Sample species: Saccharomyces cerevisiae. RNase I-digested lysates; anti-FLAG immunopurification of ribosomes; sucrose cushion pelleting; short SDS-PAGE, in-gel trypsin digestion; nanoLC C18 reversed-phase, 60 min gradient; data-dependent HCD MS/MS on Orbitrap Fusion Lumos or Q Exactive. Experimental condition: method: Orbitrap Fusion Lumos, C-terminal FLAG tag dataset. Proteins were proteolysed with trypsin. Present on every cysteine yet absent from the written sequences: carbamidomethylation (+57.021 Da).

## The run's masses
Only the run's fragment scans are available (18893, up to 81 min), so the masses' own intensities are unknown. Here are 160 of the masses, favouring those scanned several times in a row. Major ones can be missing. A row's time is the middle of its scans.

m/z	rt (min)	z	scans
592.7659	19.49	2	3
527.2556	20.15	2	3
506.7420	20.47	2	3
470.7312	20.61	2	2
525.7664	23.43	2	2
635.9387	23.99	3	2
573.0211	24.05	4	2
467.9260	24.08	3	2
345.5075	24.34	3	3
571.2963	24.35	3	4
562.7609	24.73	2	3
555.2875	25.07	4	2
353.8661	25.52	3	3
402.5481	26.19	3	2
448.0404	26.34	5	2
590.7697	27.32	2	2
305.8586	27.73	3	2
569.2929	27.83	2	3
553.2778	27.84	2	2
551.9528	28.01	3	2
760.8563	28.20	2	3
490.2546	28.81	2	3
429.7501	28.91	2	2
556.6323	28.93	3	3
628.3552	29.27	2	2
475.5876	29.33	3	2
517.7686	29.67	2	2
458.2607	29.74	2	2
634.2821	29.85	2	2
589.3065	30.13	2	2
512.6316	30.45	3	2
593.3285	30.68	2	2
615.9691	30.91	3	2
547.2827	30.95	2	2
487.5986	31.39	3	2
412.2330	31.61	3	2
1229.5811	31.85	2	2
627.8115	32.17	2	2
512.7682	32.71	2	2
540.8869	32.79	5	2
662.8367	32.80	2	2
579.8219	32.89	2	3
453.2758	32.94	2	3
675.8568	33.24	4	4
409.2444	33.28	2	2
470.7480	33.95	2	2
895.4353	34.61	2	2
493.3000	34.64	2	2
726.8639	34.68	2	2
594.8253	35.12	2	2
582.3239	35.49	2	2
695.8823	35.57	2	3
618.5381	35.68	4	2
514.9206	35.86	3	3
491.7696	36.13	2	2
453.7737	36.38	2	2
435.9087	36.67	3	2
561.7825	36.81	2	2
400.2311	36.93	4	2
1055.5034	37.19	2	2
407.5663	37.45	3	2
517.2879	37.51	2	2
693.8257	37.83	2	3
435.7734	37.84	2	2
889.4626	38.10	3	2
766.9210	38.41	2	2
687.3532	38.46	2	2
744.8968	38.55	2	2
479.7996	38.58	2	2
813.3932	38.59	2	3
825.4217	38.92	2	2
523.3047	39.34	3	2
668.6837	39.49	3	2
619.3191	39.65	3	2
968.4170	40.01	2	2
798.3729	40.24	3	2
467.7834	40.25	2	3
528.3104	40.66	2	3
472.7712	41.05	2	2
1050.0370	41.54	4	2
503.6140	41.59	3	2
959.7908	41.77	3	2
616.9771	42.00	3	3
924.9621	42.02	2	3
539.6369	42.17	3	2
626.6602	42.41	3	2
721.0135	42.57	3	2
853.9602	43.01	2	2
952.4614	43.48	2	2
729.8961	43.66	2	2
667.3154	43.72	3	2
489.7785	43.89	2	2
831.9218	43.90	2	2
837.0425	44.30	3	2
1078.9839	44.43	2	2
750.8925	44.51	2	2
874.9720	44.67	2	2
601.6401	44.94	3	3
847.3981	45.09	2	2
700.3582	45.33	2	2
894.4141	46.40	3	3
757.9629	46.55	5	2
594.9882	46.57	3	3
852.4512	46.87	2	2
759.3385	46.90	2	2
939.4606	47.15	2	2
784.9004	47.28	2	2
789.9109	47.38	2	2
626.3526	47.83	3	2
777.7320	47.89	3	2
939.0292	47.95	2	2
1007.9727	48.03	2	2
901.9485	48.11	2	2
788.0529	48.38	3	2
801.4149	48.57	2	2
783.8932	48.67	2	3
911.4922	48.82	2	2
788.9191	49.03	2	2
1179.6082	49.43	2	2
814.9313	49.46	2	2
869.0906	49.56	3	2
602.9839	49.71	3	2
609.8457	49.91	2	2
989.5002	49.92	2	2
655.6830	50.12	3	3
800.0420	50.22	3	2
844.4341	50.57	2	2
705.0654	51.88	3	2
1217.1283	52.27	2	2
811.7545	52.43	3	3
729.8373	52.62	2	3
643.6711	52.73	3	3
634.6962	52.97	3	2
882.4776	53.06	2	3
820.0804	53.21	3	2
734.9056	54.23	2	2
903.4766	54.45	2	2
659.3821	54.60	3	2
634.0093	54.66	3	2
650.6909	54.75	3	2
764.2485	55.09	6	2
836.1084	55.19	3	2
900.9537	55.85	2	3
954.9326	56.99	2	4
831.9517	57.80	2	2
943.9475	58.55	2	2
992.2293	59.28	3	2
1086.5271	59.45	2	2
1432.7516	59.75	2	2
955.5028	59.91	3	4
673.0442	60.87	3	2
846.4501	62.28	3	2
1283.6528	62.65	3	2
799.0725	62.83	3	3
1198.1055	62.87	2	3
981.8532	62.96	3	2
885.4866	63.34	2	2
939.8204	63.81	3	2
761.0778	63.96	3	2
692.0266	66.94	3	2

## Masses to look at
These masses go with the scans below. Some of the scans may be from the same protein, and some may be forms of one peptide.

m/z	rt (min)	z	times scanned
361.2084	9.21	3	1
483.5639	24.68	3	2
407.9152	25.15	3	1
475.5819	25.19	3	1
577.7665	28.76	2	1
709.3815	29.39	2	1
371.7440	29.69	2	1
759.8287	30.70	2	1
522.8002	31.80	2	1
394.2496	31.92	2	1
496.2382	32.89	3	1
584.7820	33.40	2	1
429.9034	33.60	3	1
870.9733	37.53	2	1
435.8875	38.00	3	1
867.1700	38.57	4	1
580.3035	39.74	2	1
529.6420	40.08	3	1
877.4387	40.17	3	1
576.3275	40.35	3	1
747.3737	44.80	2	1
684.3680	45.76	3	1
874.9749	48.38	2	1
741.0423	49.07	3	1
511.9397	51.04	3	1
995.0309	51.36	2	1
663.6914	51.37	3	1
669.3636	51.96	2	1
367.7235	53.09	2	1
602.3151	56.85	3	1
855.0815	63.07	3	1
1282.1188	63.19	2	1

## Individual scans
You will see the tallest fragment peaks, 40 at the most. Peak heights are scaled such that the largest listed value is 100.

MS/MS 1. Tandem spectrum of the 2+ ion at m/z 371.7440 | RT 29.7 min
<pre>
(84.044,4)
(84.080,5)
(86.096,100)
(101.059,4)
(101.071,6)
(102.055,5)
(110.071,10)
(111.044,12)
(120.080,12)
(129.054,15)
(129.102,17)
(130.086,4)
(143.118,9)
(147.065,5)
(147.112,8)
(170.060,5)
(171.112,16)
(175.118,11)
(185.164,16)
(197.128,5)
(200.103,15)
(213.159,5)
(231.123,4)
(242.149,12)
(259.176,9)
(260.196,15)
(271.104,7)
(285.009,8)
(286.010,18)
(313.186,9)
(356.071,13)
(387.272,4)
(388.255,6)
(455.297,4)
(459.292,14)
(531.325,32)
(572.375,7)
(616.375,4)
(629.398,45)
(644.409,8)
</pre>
Top hit: IGLAQLK
ID confidence: near certain, 99%
Alternatives: none close
Marked peaks:
86.096  imm(L/I)
629.398  y6
129.102  y1-H2O
171.112  b2
260.196  y2
200.103  internal AQ
459.292  y4
242.149  internal QL
313.186  internal LAQ
143.118  a2
147.112  y1
572.375  y5
101.071  imm(Q)
388.255  y3
84.080  imm(K-NH3)
84.044  imm(Q-NH3)
130.086  y1-NH3

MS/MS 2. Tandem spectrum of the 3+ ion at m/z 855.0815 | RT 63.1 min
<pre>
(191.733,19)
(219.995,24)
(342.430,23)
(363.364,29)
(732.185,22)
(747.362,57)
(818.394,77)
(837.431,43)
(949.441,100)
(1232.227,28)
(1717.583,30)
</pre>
Top hit: VTIEDPSIVAEMDTIMANVETER
ID confidence: toss-up, 60%
Alternatives: none close
Marked peaks:
949.441  y8
818.394  y7
747.362  y6
837.431  b8-H2O

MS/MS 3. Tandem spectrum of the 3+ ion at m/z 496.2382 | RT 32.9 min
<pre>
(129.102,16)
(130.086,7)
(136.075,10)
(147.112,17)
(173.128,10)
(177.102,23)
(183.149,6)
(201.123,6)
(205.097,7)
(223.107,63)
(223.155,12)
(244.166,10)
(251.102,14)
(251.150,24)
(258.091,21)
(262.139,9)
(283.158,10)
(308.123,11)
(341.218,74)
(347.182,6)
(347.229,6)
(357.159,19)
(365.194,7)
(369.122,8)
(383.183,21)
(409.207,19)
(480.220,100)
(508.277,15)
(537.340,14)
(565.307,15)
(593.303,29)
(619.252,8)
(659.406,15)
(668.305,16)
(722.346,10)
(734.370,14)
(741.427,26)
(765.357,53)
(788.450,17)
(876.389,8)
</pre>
Top hit: HLNDIEPCVFDK
ID confidence: near certain, 99%
Alternatives: none close
Marked peaks:
480.220  b4
765.357  y6
593.303  b5
251.150  b2
383.183  y6^2
258.091  internal PC
357.159  internal PCV
409.207  y3
147.112  y1
668.305  y5
129.102  y1-H2O
508.277  y4
565.307  a5
223.155  a2
722.346  b6
262.139  y2
619.252  internal PCVFD
876.389  y7-H2O
130.086  y1-NH3
365.194  b3
347.182  b3-H2O
Probably mixed in: SYGFPVPPK (2+, m/z 496.27): y2 244.166, b2 251.102, b3 308.123, y3 341.218, y5 537.340, y7 741.427

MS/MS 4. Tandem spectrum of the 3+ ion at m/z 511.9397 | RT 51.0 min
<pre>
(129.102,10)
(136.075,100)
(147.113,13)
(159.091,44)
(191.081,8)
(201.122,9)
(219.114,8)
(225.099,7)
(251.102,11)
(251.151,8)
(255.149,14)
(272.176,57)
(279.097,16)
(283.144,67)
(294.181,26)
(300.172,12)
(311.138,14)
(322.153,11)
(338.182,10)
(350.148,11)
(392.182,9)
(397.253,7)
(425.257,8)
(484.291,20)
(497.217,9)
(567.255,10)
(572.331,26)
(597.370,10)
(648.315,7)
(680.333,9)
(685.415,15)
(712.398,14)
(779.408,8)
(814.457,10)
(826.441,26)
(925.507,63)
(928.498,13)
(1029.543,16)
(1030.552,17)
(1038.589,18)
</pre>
Top hit: YDLLTNELFHLR
ID confidence: near certain, 99%
Alternatives: none close
Marked peaks:
136.075  imm(Y)
572.331  y4
1030.552  y8 M+1
1029.543  y8
279.097  b2
685.415  y5
928.498  y7
251.102  a2
814.457  y6
392.182  b3
425.257  y3

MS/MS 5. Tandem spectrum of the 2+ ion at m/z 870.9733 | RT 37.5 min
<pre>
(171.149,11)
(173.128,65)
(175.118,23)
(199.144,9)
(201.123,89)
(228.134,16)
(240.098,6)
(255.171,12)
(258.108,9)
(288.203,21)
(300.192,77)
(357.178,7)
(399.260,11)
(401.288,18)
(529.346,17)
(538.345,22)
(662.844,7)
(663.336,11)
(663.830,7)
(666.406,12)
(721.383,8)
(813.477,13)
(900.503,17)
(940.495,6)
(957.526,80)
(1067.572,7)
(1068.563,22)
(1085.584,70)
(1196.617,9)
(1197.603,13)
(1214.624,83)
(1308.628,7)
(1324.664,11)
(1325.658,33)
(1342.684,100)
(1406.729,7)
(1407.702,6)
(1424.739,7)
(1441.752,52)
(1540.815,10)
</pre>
Top hit: SLVVQEQGSFQHILR
ID confidence: near certain, 99%
Alternatives: none close
Marked peaks:
1342.684  y11
201.123  b2
1214.624  y10
957.526  y8
300.192  b3
1085.584  y9
173.128  a2
1441.752  y12
1325.658  y11-NH3
175.118  y1
538.345  y4
1068.563  y9-NH3
288.203  y2
401.288  y3
900.503  y7
228.134  internal VQ
813.477  y6
1197.603  y10-NH3
666.406  y5
1324.664  y11-H2O
663.336  y11-NH3^2
399.260  b4
171.149  internal VV-CO
1540.815  y13
1196.617  y10-H2O
258.108  internal QE
199.144  internal VV
721.383  y12^2
1424.739  y12-NH3
357.178  internal VQE
1067.572  y9-H2O
662.844  y11-H2O^2
240.098  internal QE-H2O
940.495  y8-NH3

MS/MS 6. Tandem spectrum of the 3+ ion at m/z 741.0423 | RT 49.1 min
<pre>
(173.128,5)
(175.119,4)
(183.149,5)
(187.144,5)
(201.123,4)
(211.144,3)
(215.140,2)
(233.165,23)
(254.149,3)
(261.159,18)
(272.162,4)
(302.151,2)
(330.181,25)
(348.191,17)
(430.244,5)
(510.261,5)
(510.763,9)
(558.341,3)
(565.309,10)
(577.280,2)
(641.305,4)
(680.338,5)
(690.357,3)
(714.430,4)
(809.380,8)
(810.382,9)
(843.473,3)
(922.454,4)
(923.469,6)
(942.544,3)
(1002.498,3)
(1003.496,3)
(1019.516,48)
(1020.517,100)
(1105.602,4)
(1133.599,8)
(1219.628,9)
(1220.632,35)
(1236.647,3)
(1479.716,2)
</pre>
Top hit: GLTLEEVNEMYVEGVKPWK
ID confidence: very likely, 90%
Alternatives: none close
Marked peaks:
1219.628  y10-NH3
430.244  y3
1105.602  y9
272.162  b3
714.430  y6
254.149  b3-H2O
1236.647  y10
843.473  y7
942.544  y8
558.341  y4
1479.716  y12

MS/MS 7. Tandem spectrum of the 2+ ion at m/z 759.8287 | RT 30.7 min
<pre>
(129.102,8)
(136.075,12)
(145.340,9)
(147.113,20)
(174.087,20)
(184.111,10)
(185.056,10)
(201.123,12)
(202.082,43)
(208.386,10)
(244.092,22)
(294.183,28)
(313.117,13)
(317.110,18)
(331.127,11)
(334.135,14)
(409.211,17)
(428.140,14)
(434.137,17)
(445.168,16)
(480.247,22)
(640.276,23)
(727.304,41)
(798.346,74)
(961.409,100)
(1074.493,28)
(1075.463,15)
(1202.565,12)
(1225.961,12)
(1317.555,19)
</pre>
Top hit: NSDQLYASCADFK
ID confidence: near certain, 99%
Alternatives: none close
Marked peaks:
961.409  y8
798.346  y7
202.082  b2
727.304  y6
1074.493  y9
294.183  y2
640.276  y5
480.247  y4
244.092  internal DQ
174.087  a2
147.113  y1
317.110  b3
434.137  internal SCAD
409.211  y3
445.168  b4
428.140  b4-NH3
313.117  internal SDQ-H2O
1202.565  y10
136.075  imm(Y)
331.127  internal SDQ
185.056  b2-NH3
129.102  y1-H2O

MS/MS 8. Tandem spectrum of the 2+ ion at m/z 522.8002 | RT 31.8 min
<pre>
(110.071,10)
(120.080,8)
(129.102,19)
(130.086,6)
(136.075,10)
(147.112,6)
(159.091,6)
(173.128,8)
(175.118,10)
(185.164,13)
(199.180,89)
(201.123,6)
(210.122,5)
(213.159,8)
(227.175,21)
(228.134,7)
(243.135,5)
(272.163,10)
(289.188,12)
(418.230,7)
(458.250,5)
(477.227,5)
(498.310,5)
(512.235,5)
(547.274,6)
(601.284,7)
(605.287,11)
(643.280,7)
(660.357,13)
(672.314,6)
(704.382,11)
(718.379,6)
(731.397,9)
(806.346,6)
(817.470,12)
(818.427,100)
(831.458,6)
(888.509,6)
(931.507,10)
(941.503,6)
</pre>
Top hit: LISALEEAAK
ID confidence: near certain, 99%
Alternatives: none close
Marked peaks:
818.427  y8
199.180  a2
227.175  b2
129.102  y1-H2O
660.357  y6
289.188  y3
272.163  y3-NH3
931.507  y9
731.397  y7
418.230  y4
147.112  y1
130.086  y1-NH3
201.123  y2-NH3
547.274  y5
243.135  internal LE

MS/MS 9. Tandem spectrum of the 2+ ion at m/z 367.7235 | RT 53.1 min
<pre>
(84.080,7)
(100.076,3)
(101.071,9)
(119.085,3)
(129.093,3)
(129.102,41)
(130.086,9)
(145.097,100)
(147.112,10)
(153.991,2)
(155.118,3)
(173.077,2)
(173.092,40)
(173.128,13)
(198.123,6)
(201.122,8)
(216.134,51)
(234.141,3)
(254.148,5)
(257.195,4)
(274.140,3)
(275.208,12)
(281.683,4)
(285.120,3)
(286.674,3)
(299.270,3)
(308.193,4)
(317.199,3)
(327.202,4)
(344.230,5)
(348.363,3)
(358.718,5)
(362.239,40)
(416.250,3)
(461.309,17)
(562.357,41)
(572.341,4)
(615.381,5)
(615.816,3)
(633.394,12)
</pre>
Top hit: TATVSKK
ID confidence: near certain, 99%
Alternatives: none close
Marked peaks:
145.097  a2
216.134  internal SK
129.102  y1-H2O
562.357  y5
362.239  y3
173.092  b2
461.309  y4
173.128  internal TV-CO
633.394  y6
275.208  y2
147.112  y1
130.086  y1-NH3
201.122  internal TV
84.080  imm(K-NH3)
198.123  internal SK-H2O
344.230  y3-H2O
615.381  y6-H2O
358.718  prec-H2O^2
281.683  y5^2
308.193  y6-H2O^2
257.195  y2-H2O
274.140  b3
416.250  internal TVSK
317.199  y6^2

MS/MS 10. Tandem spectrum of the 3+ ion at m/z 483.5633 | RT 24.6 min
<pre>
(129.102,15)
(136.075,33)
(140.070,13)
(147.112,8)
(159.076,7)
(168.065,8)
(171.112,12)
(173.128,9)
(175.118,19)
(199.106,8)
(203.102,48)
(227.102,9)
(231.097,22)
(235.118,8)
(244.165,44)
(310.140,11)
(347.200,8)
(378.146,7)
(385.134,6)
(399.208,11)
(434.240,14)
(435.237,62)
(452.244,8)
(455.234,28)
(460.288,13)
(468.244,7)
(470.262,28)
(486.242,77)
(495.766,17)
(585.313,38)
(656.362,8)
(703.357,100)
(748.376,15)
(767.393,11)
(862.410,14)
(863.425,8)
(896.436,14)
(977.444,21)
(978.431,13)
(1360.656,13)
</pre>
Top hit: TEAGLDNYVSSHR
ID confidence: near certain, 99%
Alternatives: none close
Marked peaks:
486.242  y4
203.102  a2
585.313  y5
136.075  imm(Y)
231.097  b2
977.444  y8
175.118  y1
748.376  y6
862.410  y7
399.208  y3

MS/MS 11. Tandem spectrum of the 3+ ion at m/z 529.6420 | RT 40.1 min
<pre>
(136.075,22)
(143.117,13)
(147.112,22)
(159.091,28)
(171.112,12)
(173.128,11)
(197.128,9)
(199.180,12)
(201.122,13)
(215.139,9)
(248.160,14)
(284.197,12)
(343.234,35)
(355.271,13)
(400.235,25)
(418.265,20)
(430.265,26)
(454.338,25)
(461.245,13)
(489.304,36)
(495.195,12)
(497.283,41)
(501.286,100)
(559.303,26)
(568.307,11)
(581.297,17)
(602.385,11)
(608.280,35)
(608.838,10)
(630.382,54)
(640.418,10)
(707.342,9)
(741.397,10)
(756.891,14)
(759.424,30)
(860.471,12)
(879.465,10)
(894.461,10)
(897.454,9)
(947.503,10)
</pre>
Top hit: KLIVWSTESLSPVK
ID confidence: near certain, 99%
Alternatives: none close
Marked peaks:
630.382  y6
343.234  y3
759.424  y7
159.091  imm(W)
430.265  y4
454.338  b4
147.112  y1
355.271  b3
860.471  y8
640.418  b5
947.503  y9

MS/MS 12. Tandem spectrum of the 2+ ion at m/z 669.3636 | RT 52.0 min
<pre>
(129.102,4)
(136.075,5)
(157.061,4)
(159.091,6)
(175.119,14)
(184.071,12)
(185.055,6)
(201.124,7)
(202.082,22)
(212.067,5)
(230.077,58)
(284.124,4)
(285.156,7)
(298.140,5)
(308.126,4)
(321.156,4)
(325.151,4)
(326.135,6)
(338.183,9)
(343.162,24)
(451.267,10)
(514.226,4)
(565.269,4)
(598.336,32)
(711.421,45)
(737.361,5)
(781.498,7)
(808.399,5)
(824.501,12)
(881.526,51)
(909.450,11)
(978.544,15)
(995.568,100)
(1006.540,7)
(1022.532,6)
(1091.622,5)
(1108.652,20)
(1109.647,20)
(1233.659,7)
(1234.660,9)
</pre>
Top hit: NDINGLLFLYR
ID confidence: near certain, 99%
Alternatives: none close
Marked peaks:
995.568  y8
230.077  b2
881.526  y7
711.421  y5
598.336  y4
343.162  b3
202.082  a2
1109.647  y9 M+1
1108.652  y9
978.544  y8-NH3
175.119  y1
824.501  y6
451.267  y3
338.183  y2
285.156  internal ING
326.135  b3-NH3
1091.622  y9-NH3
136.075  imm(Y)
212.067  b2-H2O
325.151  b3-H2O
321.156  y2-NH3
514.226  b5

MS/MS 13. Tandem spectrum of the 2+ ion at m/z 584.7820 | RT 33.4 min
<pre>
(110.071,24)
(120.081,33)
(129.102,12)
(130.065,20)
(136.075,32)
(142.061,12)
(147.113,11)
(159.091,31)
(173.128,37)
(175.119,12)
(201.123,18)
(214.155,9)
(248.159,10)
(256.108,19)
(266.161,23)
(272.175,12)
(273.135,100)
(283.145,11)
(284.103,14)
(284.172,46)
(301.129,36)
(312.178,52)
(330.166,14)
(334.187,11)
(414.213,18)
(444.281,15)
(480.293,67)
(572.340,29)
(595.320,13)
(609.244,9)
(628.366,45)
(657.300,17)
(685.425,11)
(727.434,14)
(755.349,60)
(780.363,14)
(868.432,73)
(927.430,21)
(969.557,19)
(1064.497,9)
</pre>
Top hit: WNMAEKAYR
ID confidence: very likely, 90%
Alternatives: none close
Marked peaks:
273.135  a2
868.432  y7
301.129  b2
136.075  imm(Y)
159.091  imm(W)
284.103  b2-NH3
175.119  y1
Probably mixed in: TVEIVPSPISK (2+, m/z 585.34): y1 147.113, b2 201.123, b3 330.166, y4 444.281, y6 628.366, y7 727.434, y9 969.557

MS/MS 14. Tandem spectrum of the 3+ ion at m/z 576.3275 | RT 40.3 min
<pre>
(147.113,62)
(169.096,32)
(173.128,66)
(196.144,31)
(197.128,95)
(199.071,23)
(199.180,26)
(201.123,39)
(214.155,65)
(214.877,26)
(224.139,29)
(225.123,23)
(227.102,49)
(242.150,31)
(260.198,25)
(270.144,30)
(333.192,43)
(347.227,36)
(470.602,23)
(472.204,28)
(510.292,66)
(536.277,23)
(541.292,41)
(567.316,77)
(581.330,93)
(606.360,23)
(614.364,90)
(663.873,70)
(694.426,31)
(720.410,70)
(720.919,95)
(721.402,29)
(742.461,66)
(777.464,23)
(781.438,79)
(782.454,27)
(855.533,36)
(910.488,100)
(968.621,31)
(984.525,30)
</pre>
Top hit: SSIIDNELIKPLQTR
ID confidence: near certain, 99%
Alternatives: none close
Marked peaks:
614.364  y5
720.410  y12^2
663.873  y11^2
742.461  y6
855.533  y7
968.621  y8
270.144  b3-H2O
472.204  internal IDNE
606.360  y10^2

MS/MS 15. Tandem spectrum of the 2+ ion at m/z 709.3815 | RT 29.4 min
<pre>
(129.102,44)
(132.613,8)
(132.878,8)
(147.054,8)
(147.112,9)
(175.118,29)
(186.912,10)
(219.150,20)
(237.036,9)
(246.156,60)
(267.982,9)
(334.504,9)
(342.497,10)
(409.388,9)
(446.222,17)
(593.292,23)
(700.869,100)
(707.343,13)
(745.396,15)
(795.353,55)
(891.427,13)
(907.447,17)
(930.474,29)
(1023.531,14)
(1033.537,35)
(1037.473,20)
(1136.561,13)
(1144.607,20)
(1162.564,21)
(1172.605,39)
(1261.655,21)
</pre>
Top hit: RVEGGFVGQIEAR
ID confidence: near certain, 99%
Alternatives: none close
Marked peaks:
700.869  prec-NH3^2
246.156  y2
1172.605  b11
1033.537  y10
175.118  y1
930.474  b9
1261.655  y12
1162.564  y11
1144.607  a11
745.396  b7

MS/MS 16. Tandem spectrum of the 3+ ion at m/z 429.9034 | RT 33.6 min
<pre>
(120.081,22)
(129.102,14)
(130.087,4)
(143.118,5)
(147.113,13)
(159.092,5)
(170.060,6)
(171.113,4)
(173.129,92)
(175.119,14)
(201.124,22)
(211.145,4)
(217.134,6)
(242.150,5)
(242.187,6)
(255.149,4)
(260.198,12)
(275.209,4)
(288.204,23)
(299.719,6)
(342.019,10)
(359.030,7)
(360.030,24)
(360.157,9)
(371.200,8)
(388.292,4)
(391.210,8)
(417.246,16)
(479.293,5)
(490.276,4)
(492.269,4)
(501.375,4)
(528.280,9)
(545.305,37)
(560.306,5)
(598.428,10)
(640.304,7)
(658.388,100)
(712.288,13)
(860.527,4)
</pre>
Top hit: NDTPFDPILKK
ID confidence: very likely, 90%
Alternatives: none close
Marked peaks:
120.081  imm(F)
129.102  y1-H2O
147.113  y1
598.428  y5
299.719  y5^2
479.293  y8^2
388.292  y3
275.209  y2
130.087  y1-NH3
860.527  y7
501.375  y4

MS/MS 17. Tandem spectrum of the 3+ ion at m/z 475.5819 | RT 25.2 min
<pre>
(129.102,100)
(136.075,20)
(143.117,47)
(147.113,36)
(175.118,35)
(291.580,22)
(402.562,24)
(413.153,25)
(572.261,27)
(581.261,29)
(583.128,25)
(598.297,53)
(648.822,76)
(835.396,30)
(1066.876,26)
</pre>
Top hit: KTETLMENFRR
ID confidence: very likely, 90%
Alternatives: none close
Marked peaks:
648.822  y10^2
598.297  y9^2
175.118  y1
835.396  y6-NH3

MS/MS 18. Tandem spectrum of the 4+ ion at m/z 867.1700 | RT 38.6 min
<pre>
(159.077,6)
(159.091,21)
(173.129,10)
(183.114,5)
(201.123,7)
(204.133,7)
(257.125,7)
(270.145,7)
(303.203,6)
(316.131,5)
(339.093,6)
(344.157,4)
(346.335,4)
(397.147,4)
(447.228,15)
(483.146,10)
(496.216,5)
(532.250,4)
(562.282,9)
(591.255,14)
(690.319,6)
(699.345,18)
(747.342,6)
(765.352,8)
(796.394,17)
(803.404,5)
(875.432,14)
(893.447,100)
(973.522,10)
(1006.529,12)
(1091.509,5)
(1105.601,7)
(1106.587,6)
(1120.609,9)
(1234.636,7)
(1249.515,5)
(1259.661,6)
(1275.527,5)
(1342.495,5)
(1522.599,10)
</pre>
Top hit: ISSAGQQVTGYTHPDFNNQWEVLPPHGSDVGK
ID confidence: very likely, 90%
Alternatives: none close
Marked peaks:
893.447  y9
159.091  imm(W)
699.345  y7
796.394  y8
447.228  y9^2
591.255  internal PPHGSD
875.432  y9-H2O
1006.529  y10
173.129  a2
562.282  y6
201.123  b2
257.125  internal QQ
1105.601  y11
204.133  y2
270.145  b3-H2O
1234.636  y12
303.203  y3
159.077  internal SA
316.131  internal WE
183.114  b2-H2O
397.147  internal HGSD
344.157  internal SAGQ

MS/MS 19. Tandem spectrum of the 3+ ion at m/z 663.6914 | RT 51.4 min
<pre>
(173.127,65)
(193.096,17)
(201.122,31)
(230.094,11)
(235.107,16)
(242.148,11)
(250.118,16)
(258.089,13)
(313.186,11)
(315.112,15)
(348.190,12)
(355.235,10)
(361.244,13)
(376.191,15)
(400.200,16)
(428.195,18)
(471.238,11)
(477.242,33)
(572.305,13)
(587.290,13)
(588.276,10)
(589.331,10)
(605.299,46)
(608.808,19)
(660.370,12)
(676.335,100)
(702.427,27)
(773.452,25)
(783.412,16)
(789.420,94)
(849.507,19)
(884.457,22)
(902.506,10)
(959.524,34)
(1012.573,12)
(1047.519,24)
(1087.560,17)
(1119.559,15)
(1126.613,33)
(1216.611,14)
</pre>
Top hit: YALQLLAPCGILAQTSNR
ID confidence: near certain, 99%
Alternatives: none close
Marked peaks:
676.335  y6
789.420  y7
605.299  y5
959.524  y9
477.242  y4
702.427  b6
773.452  b7
608.808  y11^2
428.195  internal PCGI
1087.560  b10
235.107  b2
1119.559  y10
315.112  internal PCG
376.191  y3
1216.611  y11
572.305  b5-NH3
258.089  internal PC
587.290  y5-H2O
348.190  b3
242.148  internal LQ
313.186  internal ALQ
230.094  internal PC-CO
588.276  y5-NH3
589.331  b5
902.506  y8
355.235  internal LQL

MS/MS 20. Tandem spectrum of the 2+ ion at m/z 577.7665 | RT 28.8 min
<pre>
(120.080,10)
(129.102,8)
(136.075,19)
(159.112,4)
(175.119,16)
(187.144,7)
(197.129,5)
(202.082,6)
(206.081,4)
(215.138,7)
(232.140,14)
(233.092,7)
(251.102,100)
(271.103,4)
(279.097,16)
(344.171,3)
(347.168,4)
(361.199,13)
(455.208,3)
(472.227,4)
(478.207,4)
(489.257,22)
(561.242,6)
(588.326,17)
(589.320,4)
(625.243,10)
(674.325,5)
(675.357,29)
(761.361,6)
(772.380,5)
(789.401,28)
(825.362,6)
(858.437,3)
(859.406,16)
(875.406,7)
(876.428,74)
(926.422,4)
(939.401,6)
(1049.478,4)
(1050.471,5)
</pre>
Top hit: DYSNSVQWR
ID confidence: near certain, 99%
Alternatives: none close
Marked peaks:
251.102  a2
876.428  y7
675.357  y5
789.401  y6
489.257  y3
136.075  imm(Y)
588.326  y4
175.119  y1
279.097  b2
859.406  y7-NH3
361.199  y2
202.082  internal SN
772.380  y6-NH3
472.227  y3-NH3
344.171  y2-NH3

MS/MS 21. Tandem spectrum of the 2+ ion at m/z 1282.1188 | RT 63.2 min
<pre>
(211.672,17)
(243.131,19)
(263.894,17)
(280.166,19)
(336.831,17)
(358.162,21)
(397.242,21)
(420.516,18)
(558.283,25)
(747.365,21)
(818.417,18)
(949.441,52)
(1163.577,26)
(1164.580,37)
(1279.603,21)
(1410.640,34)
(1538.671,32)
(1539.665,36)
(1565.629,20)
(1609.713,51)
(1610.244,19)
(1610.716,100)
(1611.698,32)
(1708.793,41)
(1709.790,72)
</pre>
Top hit: VTIEDPSIVAEMDTIMANVETER
ID confidence: very likely, 90%
Alternatives: none close
Marked peaks:
1709.790  y15 M+1
949.441  y8
1609.713  y14
1708.793  y15
1164.580  y10 M+1
1539.665  y13 M+1
1538.671  y13
1163.577  y10
558.283  b5
358.162  internal IED
747.365  y6
818.417  y7

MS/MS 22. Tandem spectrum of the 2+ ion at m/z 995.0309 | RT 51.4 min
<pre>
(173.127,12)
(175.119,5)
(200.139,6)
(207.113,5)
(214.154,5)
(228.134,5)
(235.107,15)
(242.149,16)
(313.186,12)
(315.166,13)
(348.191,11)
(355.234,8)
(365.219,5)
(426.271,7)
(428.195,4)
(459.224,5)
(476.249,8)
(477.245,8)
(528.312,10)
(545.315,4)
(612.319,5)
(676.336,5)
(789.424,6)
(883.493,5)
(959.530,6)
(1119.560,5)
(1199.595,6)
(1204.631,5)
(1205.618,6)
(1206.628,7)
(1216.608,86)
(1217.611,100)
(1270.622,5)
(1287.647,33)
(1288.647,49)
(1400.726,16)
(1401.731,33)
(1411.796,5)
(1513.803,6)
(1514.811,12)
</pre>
The same neutral mass as scan 19, in a different charge state and at about the same time. The peaks in common include that scan's b2, b3, y4, y6, y7, y9, y10 and y11.
Top hit: YALQLLAPCGILAQTSNR
ID confidence: near certain, 99%
Alternatives: none close
Marked peaks:
1217.611  y11 M+1
1216.608  y11
1288.647  y12 M+1
1287.647  y12
1400.726  y13
242.149  internal LQ
235.107  b2
1514.811  y14 M+1
313.186  internal ALQ
348.191  b3
355.234  internal LQL
476.249  b4
477.245  y4
426.271  internal ALQL
1513.803  y14
789.424  y7
1199.595  y11-NH3
959.530  y9
1270.622  y12-NH3
676.336  y6
612.319  internal PCGILA
207.113  a2
459.224  b4-NH3
1119.560  y10
214.154  internal LQ-CO
175.119  y1
428.195  internal PCGI

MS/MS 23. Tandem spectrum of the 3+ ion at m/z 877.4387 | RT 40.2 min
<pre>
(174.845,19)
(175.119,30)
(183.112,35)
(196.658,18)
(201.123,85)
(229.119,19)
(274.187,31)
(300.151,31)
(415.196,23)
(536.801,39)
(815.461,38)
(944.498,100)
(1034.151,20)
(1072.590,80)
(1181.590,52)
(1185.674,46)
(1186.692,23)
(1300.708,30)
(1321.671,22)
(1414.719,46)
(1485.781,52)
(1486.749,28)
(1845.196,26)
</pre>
Top hit: EVESDKSEQIANDIKENQWLVR
ID confidence: very likely, 90%
Alternatives: none close
Marked peaks:
944.498  y7
201.123  a2
1072.590  y8
1485.781  y12
1185.674  y9
536.801  y8^2
815.461  y6
274.187  y2
1300.708  y10
175.119  y1
229.119  b2

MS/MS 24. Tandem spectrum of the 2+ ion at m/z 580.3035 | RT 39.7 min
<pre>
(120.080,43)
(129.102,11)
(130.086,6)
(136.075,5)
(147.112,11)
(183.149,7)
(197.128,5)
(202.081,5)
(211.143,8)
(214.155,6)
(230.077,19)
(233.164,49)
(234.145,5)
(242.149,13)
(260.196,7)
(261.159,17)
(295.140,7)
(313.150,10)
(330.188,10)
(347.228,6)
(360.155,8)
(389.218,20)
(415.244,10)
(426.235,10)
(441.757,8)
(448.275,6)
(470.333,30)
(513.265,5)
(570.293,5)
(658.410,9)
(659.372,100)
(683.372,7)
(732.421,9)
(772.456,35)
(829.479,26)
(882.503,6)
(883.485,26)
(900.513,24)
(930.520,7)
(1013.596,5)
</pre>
Against scan 16, this peptide measures about 128.10 Da lighter. The peaks in common include that scan's y1. Moved by the same mass, divided by the ion's charge: scan 16's y3 to 260.196 (y2 here), y5 to 470.333 (y4 here), y7 to 732.421 (y6 here), y8^2 to 415.244 (y7^2 here).
Top hit: NDTPFDPILK
ID confidence: near certain, 99%
Alternatives: none close
Marked peaks:
120.080  imm(F)
470.333  y4
829.479  y7
230.077  b2
147.112  y1
129.102  y1-H2O
415.244  y7^2
732.421  y6
360.155  internal PFD
260.196  y2
683.372  internal PFDPIL
930.520  y8
130.086  y1-NH3
202.081  a2
570.293  internal PFDPI

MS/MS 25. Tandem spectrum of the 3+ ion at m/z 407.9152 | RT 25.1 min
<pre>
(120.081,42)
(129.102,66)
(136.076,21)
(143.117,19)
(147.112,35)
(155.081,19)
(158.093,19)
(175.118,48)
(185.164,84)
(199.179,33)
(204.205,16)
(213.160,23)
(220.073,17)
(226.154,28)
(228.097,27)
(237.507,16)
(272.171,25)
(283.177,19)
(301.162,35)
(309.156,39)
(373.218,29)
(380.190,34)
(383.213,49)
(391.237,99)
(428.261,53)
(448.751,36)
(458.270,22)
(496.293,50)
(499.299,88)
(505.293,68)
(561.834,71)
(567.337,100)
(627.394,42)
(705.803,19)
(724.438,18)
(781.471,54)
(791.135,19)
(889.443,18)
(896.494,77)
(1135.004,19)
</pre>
Top hit: VLIDGPKAGVPR
ID confidence: near certain, 99%
Alternatives: none close
Marked peaks:
391.237  y8^2
499.299  y5
185.164  a2
896.494  y9
561.834  y11^2
505.293  y10^2
781.471  y8
428.261  y4
175.118  y1
627.394  y6
448.751  y9^2
226.154  internal PK
272.171  y2
213.160  b2
283.177  internal GPK
158.093  y1-NH3
155.081  internal GP

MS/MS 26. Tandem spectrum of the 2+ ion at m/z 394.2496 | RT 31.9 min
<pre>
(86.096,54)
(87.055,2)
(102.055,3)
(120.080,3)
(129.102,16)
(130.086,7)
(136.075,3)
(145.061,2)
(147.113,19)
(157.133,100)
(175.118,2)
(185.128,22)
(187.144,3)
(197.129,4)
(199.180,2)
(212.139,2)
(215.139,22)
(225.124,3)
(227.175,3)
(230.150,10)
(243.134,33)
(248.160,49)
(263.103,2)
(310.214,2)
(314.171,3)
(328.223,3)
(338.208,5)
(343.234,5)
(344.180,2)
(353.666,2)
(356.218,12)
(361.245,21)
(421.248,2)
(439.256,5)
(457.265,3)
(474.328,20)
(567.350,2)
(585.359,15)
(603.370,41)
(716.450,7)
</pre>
Top hit: ALELLTK
ID confidence: near certain, 99%
Alternatives: none close
Marked peaks:
157.133  a2
86.096  imm(L/I)
248.160  y2
603.370  y5
243.134  internal LE
215.139  internal LT
185.128  b2
361.245  y3
474.328  y4
147.113  y1
129.102  y1-H2O
585.359  y5-H2O
356.218  internal LEL
230.150  y2-H2O
716.450  y6
130.086  y1-NH3
338.208  internal LEL-H2O
343.234  y3-H2O
197.129  internal LT-H2O
225.124  internal LE-H2O
227.175  internal LL
457.265  internal ELLT
102.055  imm(E)
314.171  b3
328.223  internal LLT
187.144  internal LT-CO
199.180  internal LL-CO
310.214  internal LLT-H2O

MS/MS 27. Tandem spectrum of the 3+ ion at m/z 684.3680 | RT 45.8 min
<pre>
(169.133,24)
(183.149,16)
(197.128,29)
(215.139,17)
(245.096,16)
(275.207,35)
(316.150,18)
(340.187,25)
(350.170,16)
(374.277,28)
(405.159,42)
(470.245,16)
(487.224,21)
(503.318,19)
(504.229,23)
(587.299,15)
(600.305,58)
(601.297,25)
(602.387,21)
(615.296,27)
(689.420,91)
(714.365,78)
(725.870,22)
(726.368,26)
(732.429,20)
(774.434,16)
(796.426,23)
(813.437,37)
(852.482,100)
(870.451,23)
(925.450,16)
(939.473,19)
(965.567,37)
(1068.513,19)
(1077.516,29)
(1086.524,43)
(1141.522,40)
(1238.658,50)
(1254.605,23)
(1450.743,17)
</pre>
Top hit: VPFCPLVGSELYSVEVKK
ID confidence: near certain, 98%
Alternatives: none close
Marked peaks:
852.482  y7
689.420  y6
714.365  b6
1238.658  y11
1086.524  b10
405.159  internal PFC
813.437  b7
965.567  y8
275.207  y2
197.128  b2
374.277  y3
615.296  internal PFCPL
169.133  a2
870.451  b8
504.229  b4
602.387  y5
503.318  y4
939.473  b9-H2O
1068.513  b10-H2O
316.150  internal SVE
350.170  internal YSV
774.434  y14^2
470.245  internal CPLV

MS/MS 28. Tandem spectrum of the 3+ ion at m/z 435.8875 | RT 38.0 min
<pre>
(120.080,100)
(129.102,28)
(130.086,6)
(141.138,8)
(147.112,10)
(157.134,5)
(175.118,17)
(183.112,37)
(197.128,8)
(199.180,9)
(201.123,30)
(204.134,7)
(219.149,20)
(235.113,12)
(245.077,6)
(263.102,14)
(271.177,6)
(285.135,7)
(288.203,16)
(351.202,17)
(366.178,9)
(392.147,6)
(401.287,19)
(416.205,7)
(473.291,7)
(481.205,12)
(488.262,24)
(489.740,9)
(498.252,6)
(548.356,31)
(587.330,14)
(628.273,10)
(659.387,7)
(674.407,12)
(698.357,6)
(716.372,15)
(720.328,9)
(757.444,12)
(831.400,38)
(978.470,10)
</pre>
Top hit: EVVFDEVHFGK
ID confidence: near certain, 99%
Alternatives: none close
Marked peaks:
120.080  imm(F)
831.400  y7
201.123  a2
129.102  y1-H2O
488.262  y4
351.202  y3
716.372  y6
587.330  y5
263.102  internal FD
481.205  internal DEVH
147.112  y1
978.470  y8
366.178  internal EVH
489.740  y8^2
285.135  internal HF
204.134  y2
416.205  y7^2
392.147  internal FDE
698.357  y6-H2O
245.077  internal DE
130.086  y1-NH3

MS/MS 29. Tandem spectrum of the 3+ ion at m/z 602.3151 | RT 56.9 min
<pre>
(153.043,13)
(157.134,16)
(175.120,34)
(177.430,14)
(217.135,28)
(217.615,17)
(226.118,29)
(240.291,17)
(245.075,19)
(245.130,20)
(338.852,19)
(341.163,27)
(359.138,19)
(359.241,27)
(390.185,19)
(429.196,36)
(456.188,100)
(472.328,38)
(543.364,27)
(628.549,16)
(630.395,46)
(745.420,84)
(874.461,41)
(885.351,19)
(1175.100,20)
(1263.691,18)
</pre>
Top hit: IDEAIELFEDSAILAR
ID confidence: near certain, 99%
Alternatives: none close
Marked peaks:
745.420  y7
630.395  y6
874.461  y8
472.328  y4
429.196  b4
175.120  y1
359.241  y3
543.364  y5

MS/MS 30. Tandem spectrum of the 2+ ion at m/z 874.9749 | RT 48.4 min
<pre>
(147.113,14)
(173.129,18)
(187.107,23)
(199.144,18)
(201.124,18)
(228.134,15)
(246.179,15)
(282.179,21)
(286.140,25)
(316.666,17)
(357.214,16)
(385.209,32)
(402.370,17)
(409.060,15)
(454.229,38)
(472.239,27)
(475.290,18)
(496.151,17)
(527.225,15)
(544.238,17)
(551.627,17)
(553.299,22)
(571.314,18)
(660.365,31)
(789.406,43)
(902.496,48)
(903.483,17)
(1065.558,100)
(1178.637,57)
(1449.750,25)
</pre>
Top hit: VSIGDVIYIEANTGAVK
ID confidence: near certain, 99%
Alternatives: none close
Marked peaks:
1065.558  y10
1178.637  y11
902.496  y9
789.406  y8
454.229  b5-H2O
385.209  internal IGDV
660.365  y7
472.239  b5
1449.750  y14
286.140  internal IGD
187.107  b2
553.299  b6-H2O
282.179  b3-H2O
475.290  y5
173.129  internal SI-CO
201.124  internal SI
571.314  b6
357.214  b4
246.179  y2
228.134  internal GAV
147.113  y1

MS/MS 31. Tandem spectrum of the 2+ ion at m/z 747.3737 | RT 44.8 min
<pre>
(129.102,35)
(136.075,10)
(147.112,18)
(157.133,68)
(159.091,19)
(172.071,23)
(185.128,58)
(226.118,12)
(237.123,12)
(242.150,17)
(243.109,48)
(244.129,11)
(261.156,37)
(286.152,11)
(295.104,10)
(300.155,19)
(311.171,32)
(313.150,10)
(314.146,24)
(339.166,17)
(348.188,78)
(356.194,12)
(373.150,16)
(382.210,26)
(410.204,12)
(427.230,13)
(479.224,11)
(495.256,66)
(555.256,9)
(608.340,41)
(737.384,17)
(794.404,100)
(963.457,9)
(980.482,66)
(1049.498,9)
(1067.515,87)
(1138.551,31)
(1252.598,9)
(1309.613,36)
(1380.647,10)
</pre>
Top hit: LAGNASWGELFSNK
ID confidence: near certain, 99%
Alternatives: none close
Marked peaks:
794.404  y7
1067.515  y9
348.188  y3
157.133  a2
980.482  y8
495.256  y4
185.128  b2
243.109  internal AGN
608.340  y5
261.156  y2
1309.613  y12
129.102  y1-H2O
1138.551  y10
314.146  internal AGNA
172.071  internal GN
300.155  internal GEL
159.091  imm(W)
147.112  y1
339.166  b4-NH3
737.384  y6
242.150  b3
373.150  internal WGE
427.230  b5
356.194  b4
410.204  b5-NH3
244.129  y2-NH3
1380.647  y13
1049.498  y9-H2O
963.457  y8-NH3
1252.598  y11

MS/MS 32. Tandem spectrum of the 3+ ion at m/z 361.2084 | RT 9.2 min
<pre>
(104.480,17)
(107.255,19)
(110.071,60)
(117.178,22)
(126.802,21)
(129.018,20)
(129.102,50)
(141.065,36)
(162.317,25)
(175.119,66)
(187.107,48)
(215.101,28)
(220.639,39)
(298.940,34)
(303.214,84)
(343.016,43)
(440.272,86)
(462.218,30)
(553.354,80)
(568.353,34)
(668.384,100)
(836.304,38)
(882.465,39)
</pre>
Top hit: KADVDLHKR
ID confidence: near certain, 99%
Alternatives: none close
Marked peaks:
668.384  y5
440.272  y3
303.214  y2
553.354  y4
175.119  y1
110.071  imm(H)
187.107  internal DV-CO
220.639  y3^2
215.101  internal DV

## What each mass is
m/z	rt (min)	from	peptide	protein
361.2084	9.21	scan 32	KADVDLHKR	RPS18A
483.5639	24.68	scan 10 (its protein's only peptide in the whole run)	TEAGLDNYVSSHR	ECM22 (rests on one peptide)
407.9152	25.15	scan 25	VLIDGPKAGVPR	RPL14A (or a close relative)
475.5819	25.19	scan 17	KTETLMENFRR	RVB1
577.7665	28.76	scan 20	DYSNSVQWR	HXT2
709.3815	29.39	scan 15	RVEGGFVGQIEAR	RVB1
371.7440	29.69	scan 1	IGLAQLK	TOM71
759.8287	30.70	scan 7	NSDQLYASCADFK	RRP9
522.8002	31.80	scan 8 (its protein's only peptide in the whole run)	LISALEEAAK	PEX19 (rests on one peptide)
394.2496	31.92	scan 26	ALELLTK	KRR1
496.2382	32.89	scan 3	HLNDIEPCVFDK	NAT1
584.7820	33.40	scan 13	WNMAEKAYR	SWR1
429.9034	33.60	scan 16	NDTPFDPILKK	NAT1
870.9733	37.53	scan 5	SLVVQEQGSFQHILR	RPS18A
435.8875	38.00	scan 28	EVVFDEVHFGK	PMT4
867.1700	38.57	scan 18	ISSAGQQVTGYTHPDFNNQWEVLPPHGSDVGK	PMT4
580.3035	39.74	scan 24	NDTPFDPILK	NAT1
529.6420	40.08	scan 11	KLIVWSTESLSPVK	RRP9
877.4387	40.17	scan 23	EVESDKSEQIANDIKENQWLVR	NAT1
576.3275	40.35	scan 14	SSIIDNELIKPLQTR	SWR1
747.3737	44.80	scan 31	LAGNASWGELFSNK	HXT2
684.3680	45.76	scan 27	VPFCPLVGSELYSVEVKK	RVB1
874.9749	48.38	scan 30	VSIGDVIYIEANTGAVK	RVB1
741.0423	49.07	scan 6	GLTLEEVNEMYVEGVKPWK	HXT2
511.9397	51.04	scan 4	YDLLTNELFHLR	SWR1
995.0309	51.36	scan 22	YALQLLAPCGILAQTSNR	RVB1
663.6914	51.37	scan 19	YALQLLAPCGILAQTSNR	RVB1
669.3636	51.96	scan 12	NDINGLLFLYR	NAT1
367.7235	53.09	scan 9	TATVSKK	RPL14A (or a close relative)
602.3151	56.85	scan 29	IDEAIELFEDSAILAR	TOM71
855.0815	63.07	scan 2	VTIEDPSIVAEMDTIMANVETER (uncertain)	HXT2, if the peptide is right
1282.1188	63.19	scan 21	VTIEDPSIVAEMDTIMANVETER	HXT2

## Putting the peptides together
- Scans 1 and 29: 2 peptides of Protein TOM71 (TOM71, P38825). These scans cover residues 568-574 and 580-595 of its 639 residues.
- Scans 3, 12, 16, 23 and 24: 5 peptides of N-terminal acetyltransferase A complex subunit NAT1 (NAT1, P12945). These scans cover residues 229-240, 527-548, 761-771 and 808-818 of its 854 residues.
- Scans 4, 13 and 14: 3 peptides of Helicase SWR1 (SWR1, Q05471). These scans cover residues 27-38, 421-429 and 1155-1169 of its 1514 residues.
- Scans 5 and 32: 2 peptides of Small ribosomal subunit protein uS13A (RPS18A, P0CX55). These scans cover residues 2-16 and 49-57 of its 146 residues.
- Scans 6, 20, 21 and 31: 4 peptides of High-affinity glucose transporter HXT2 (HXT2, P23585). These scans cover residues 219-227, 273-309 and 509-527 of its 541 residues. Scan 2 may belong here too.
- Scans 7 and 11: 2 peptides of Ribosomal RNA-processing protein 9 (RRP9, Q06506). These scans cover residues 259-272 and 291-303 of its 573 residues.
- Scans 9 and 25: 2 peptides of Large ribosomal subunit protein eL14A (RPL14A, P36105). These scans cover residues 44-55 and 78-84 of its 138 residues. Each could also come from a close relative.
- Scans 15, 17, 19, 22, 27 and 30: 5 peptides of RuvB-like protein 1 (RVB1, Q03940). These scans cover residues 43-55, 100-127, 194-210 and 414-431 of its 463 residues.
- Scans 18 and 28: 2 peptides of Dolichyl-phosphate-mannose--protein mannosyltransferase 4 (PMT4, P46971). These scans cover residues 76-86 and 367-398 of its 762 residues.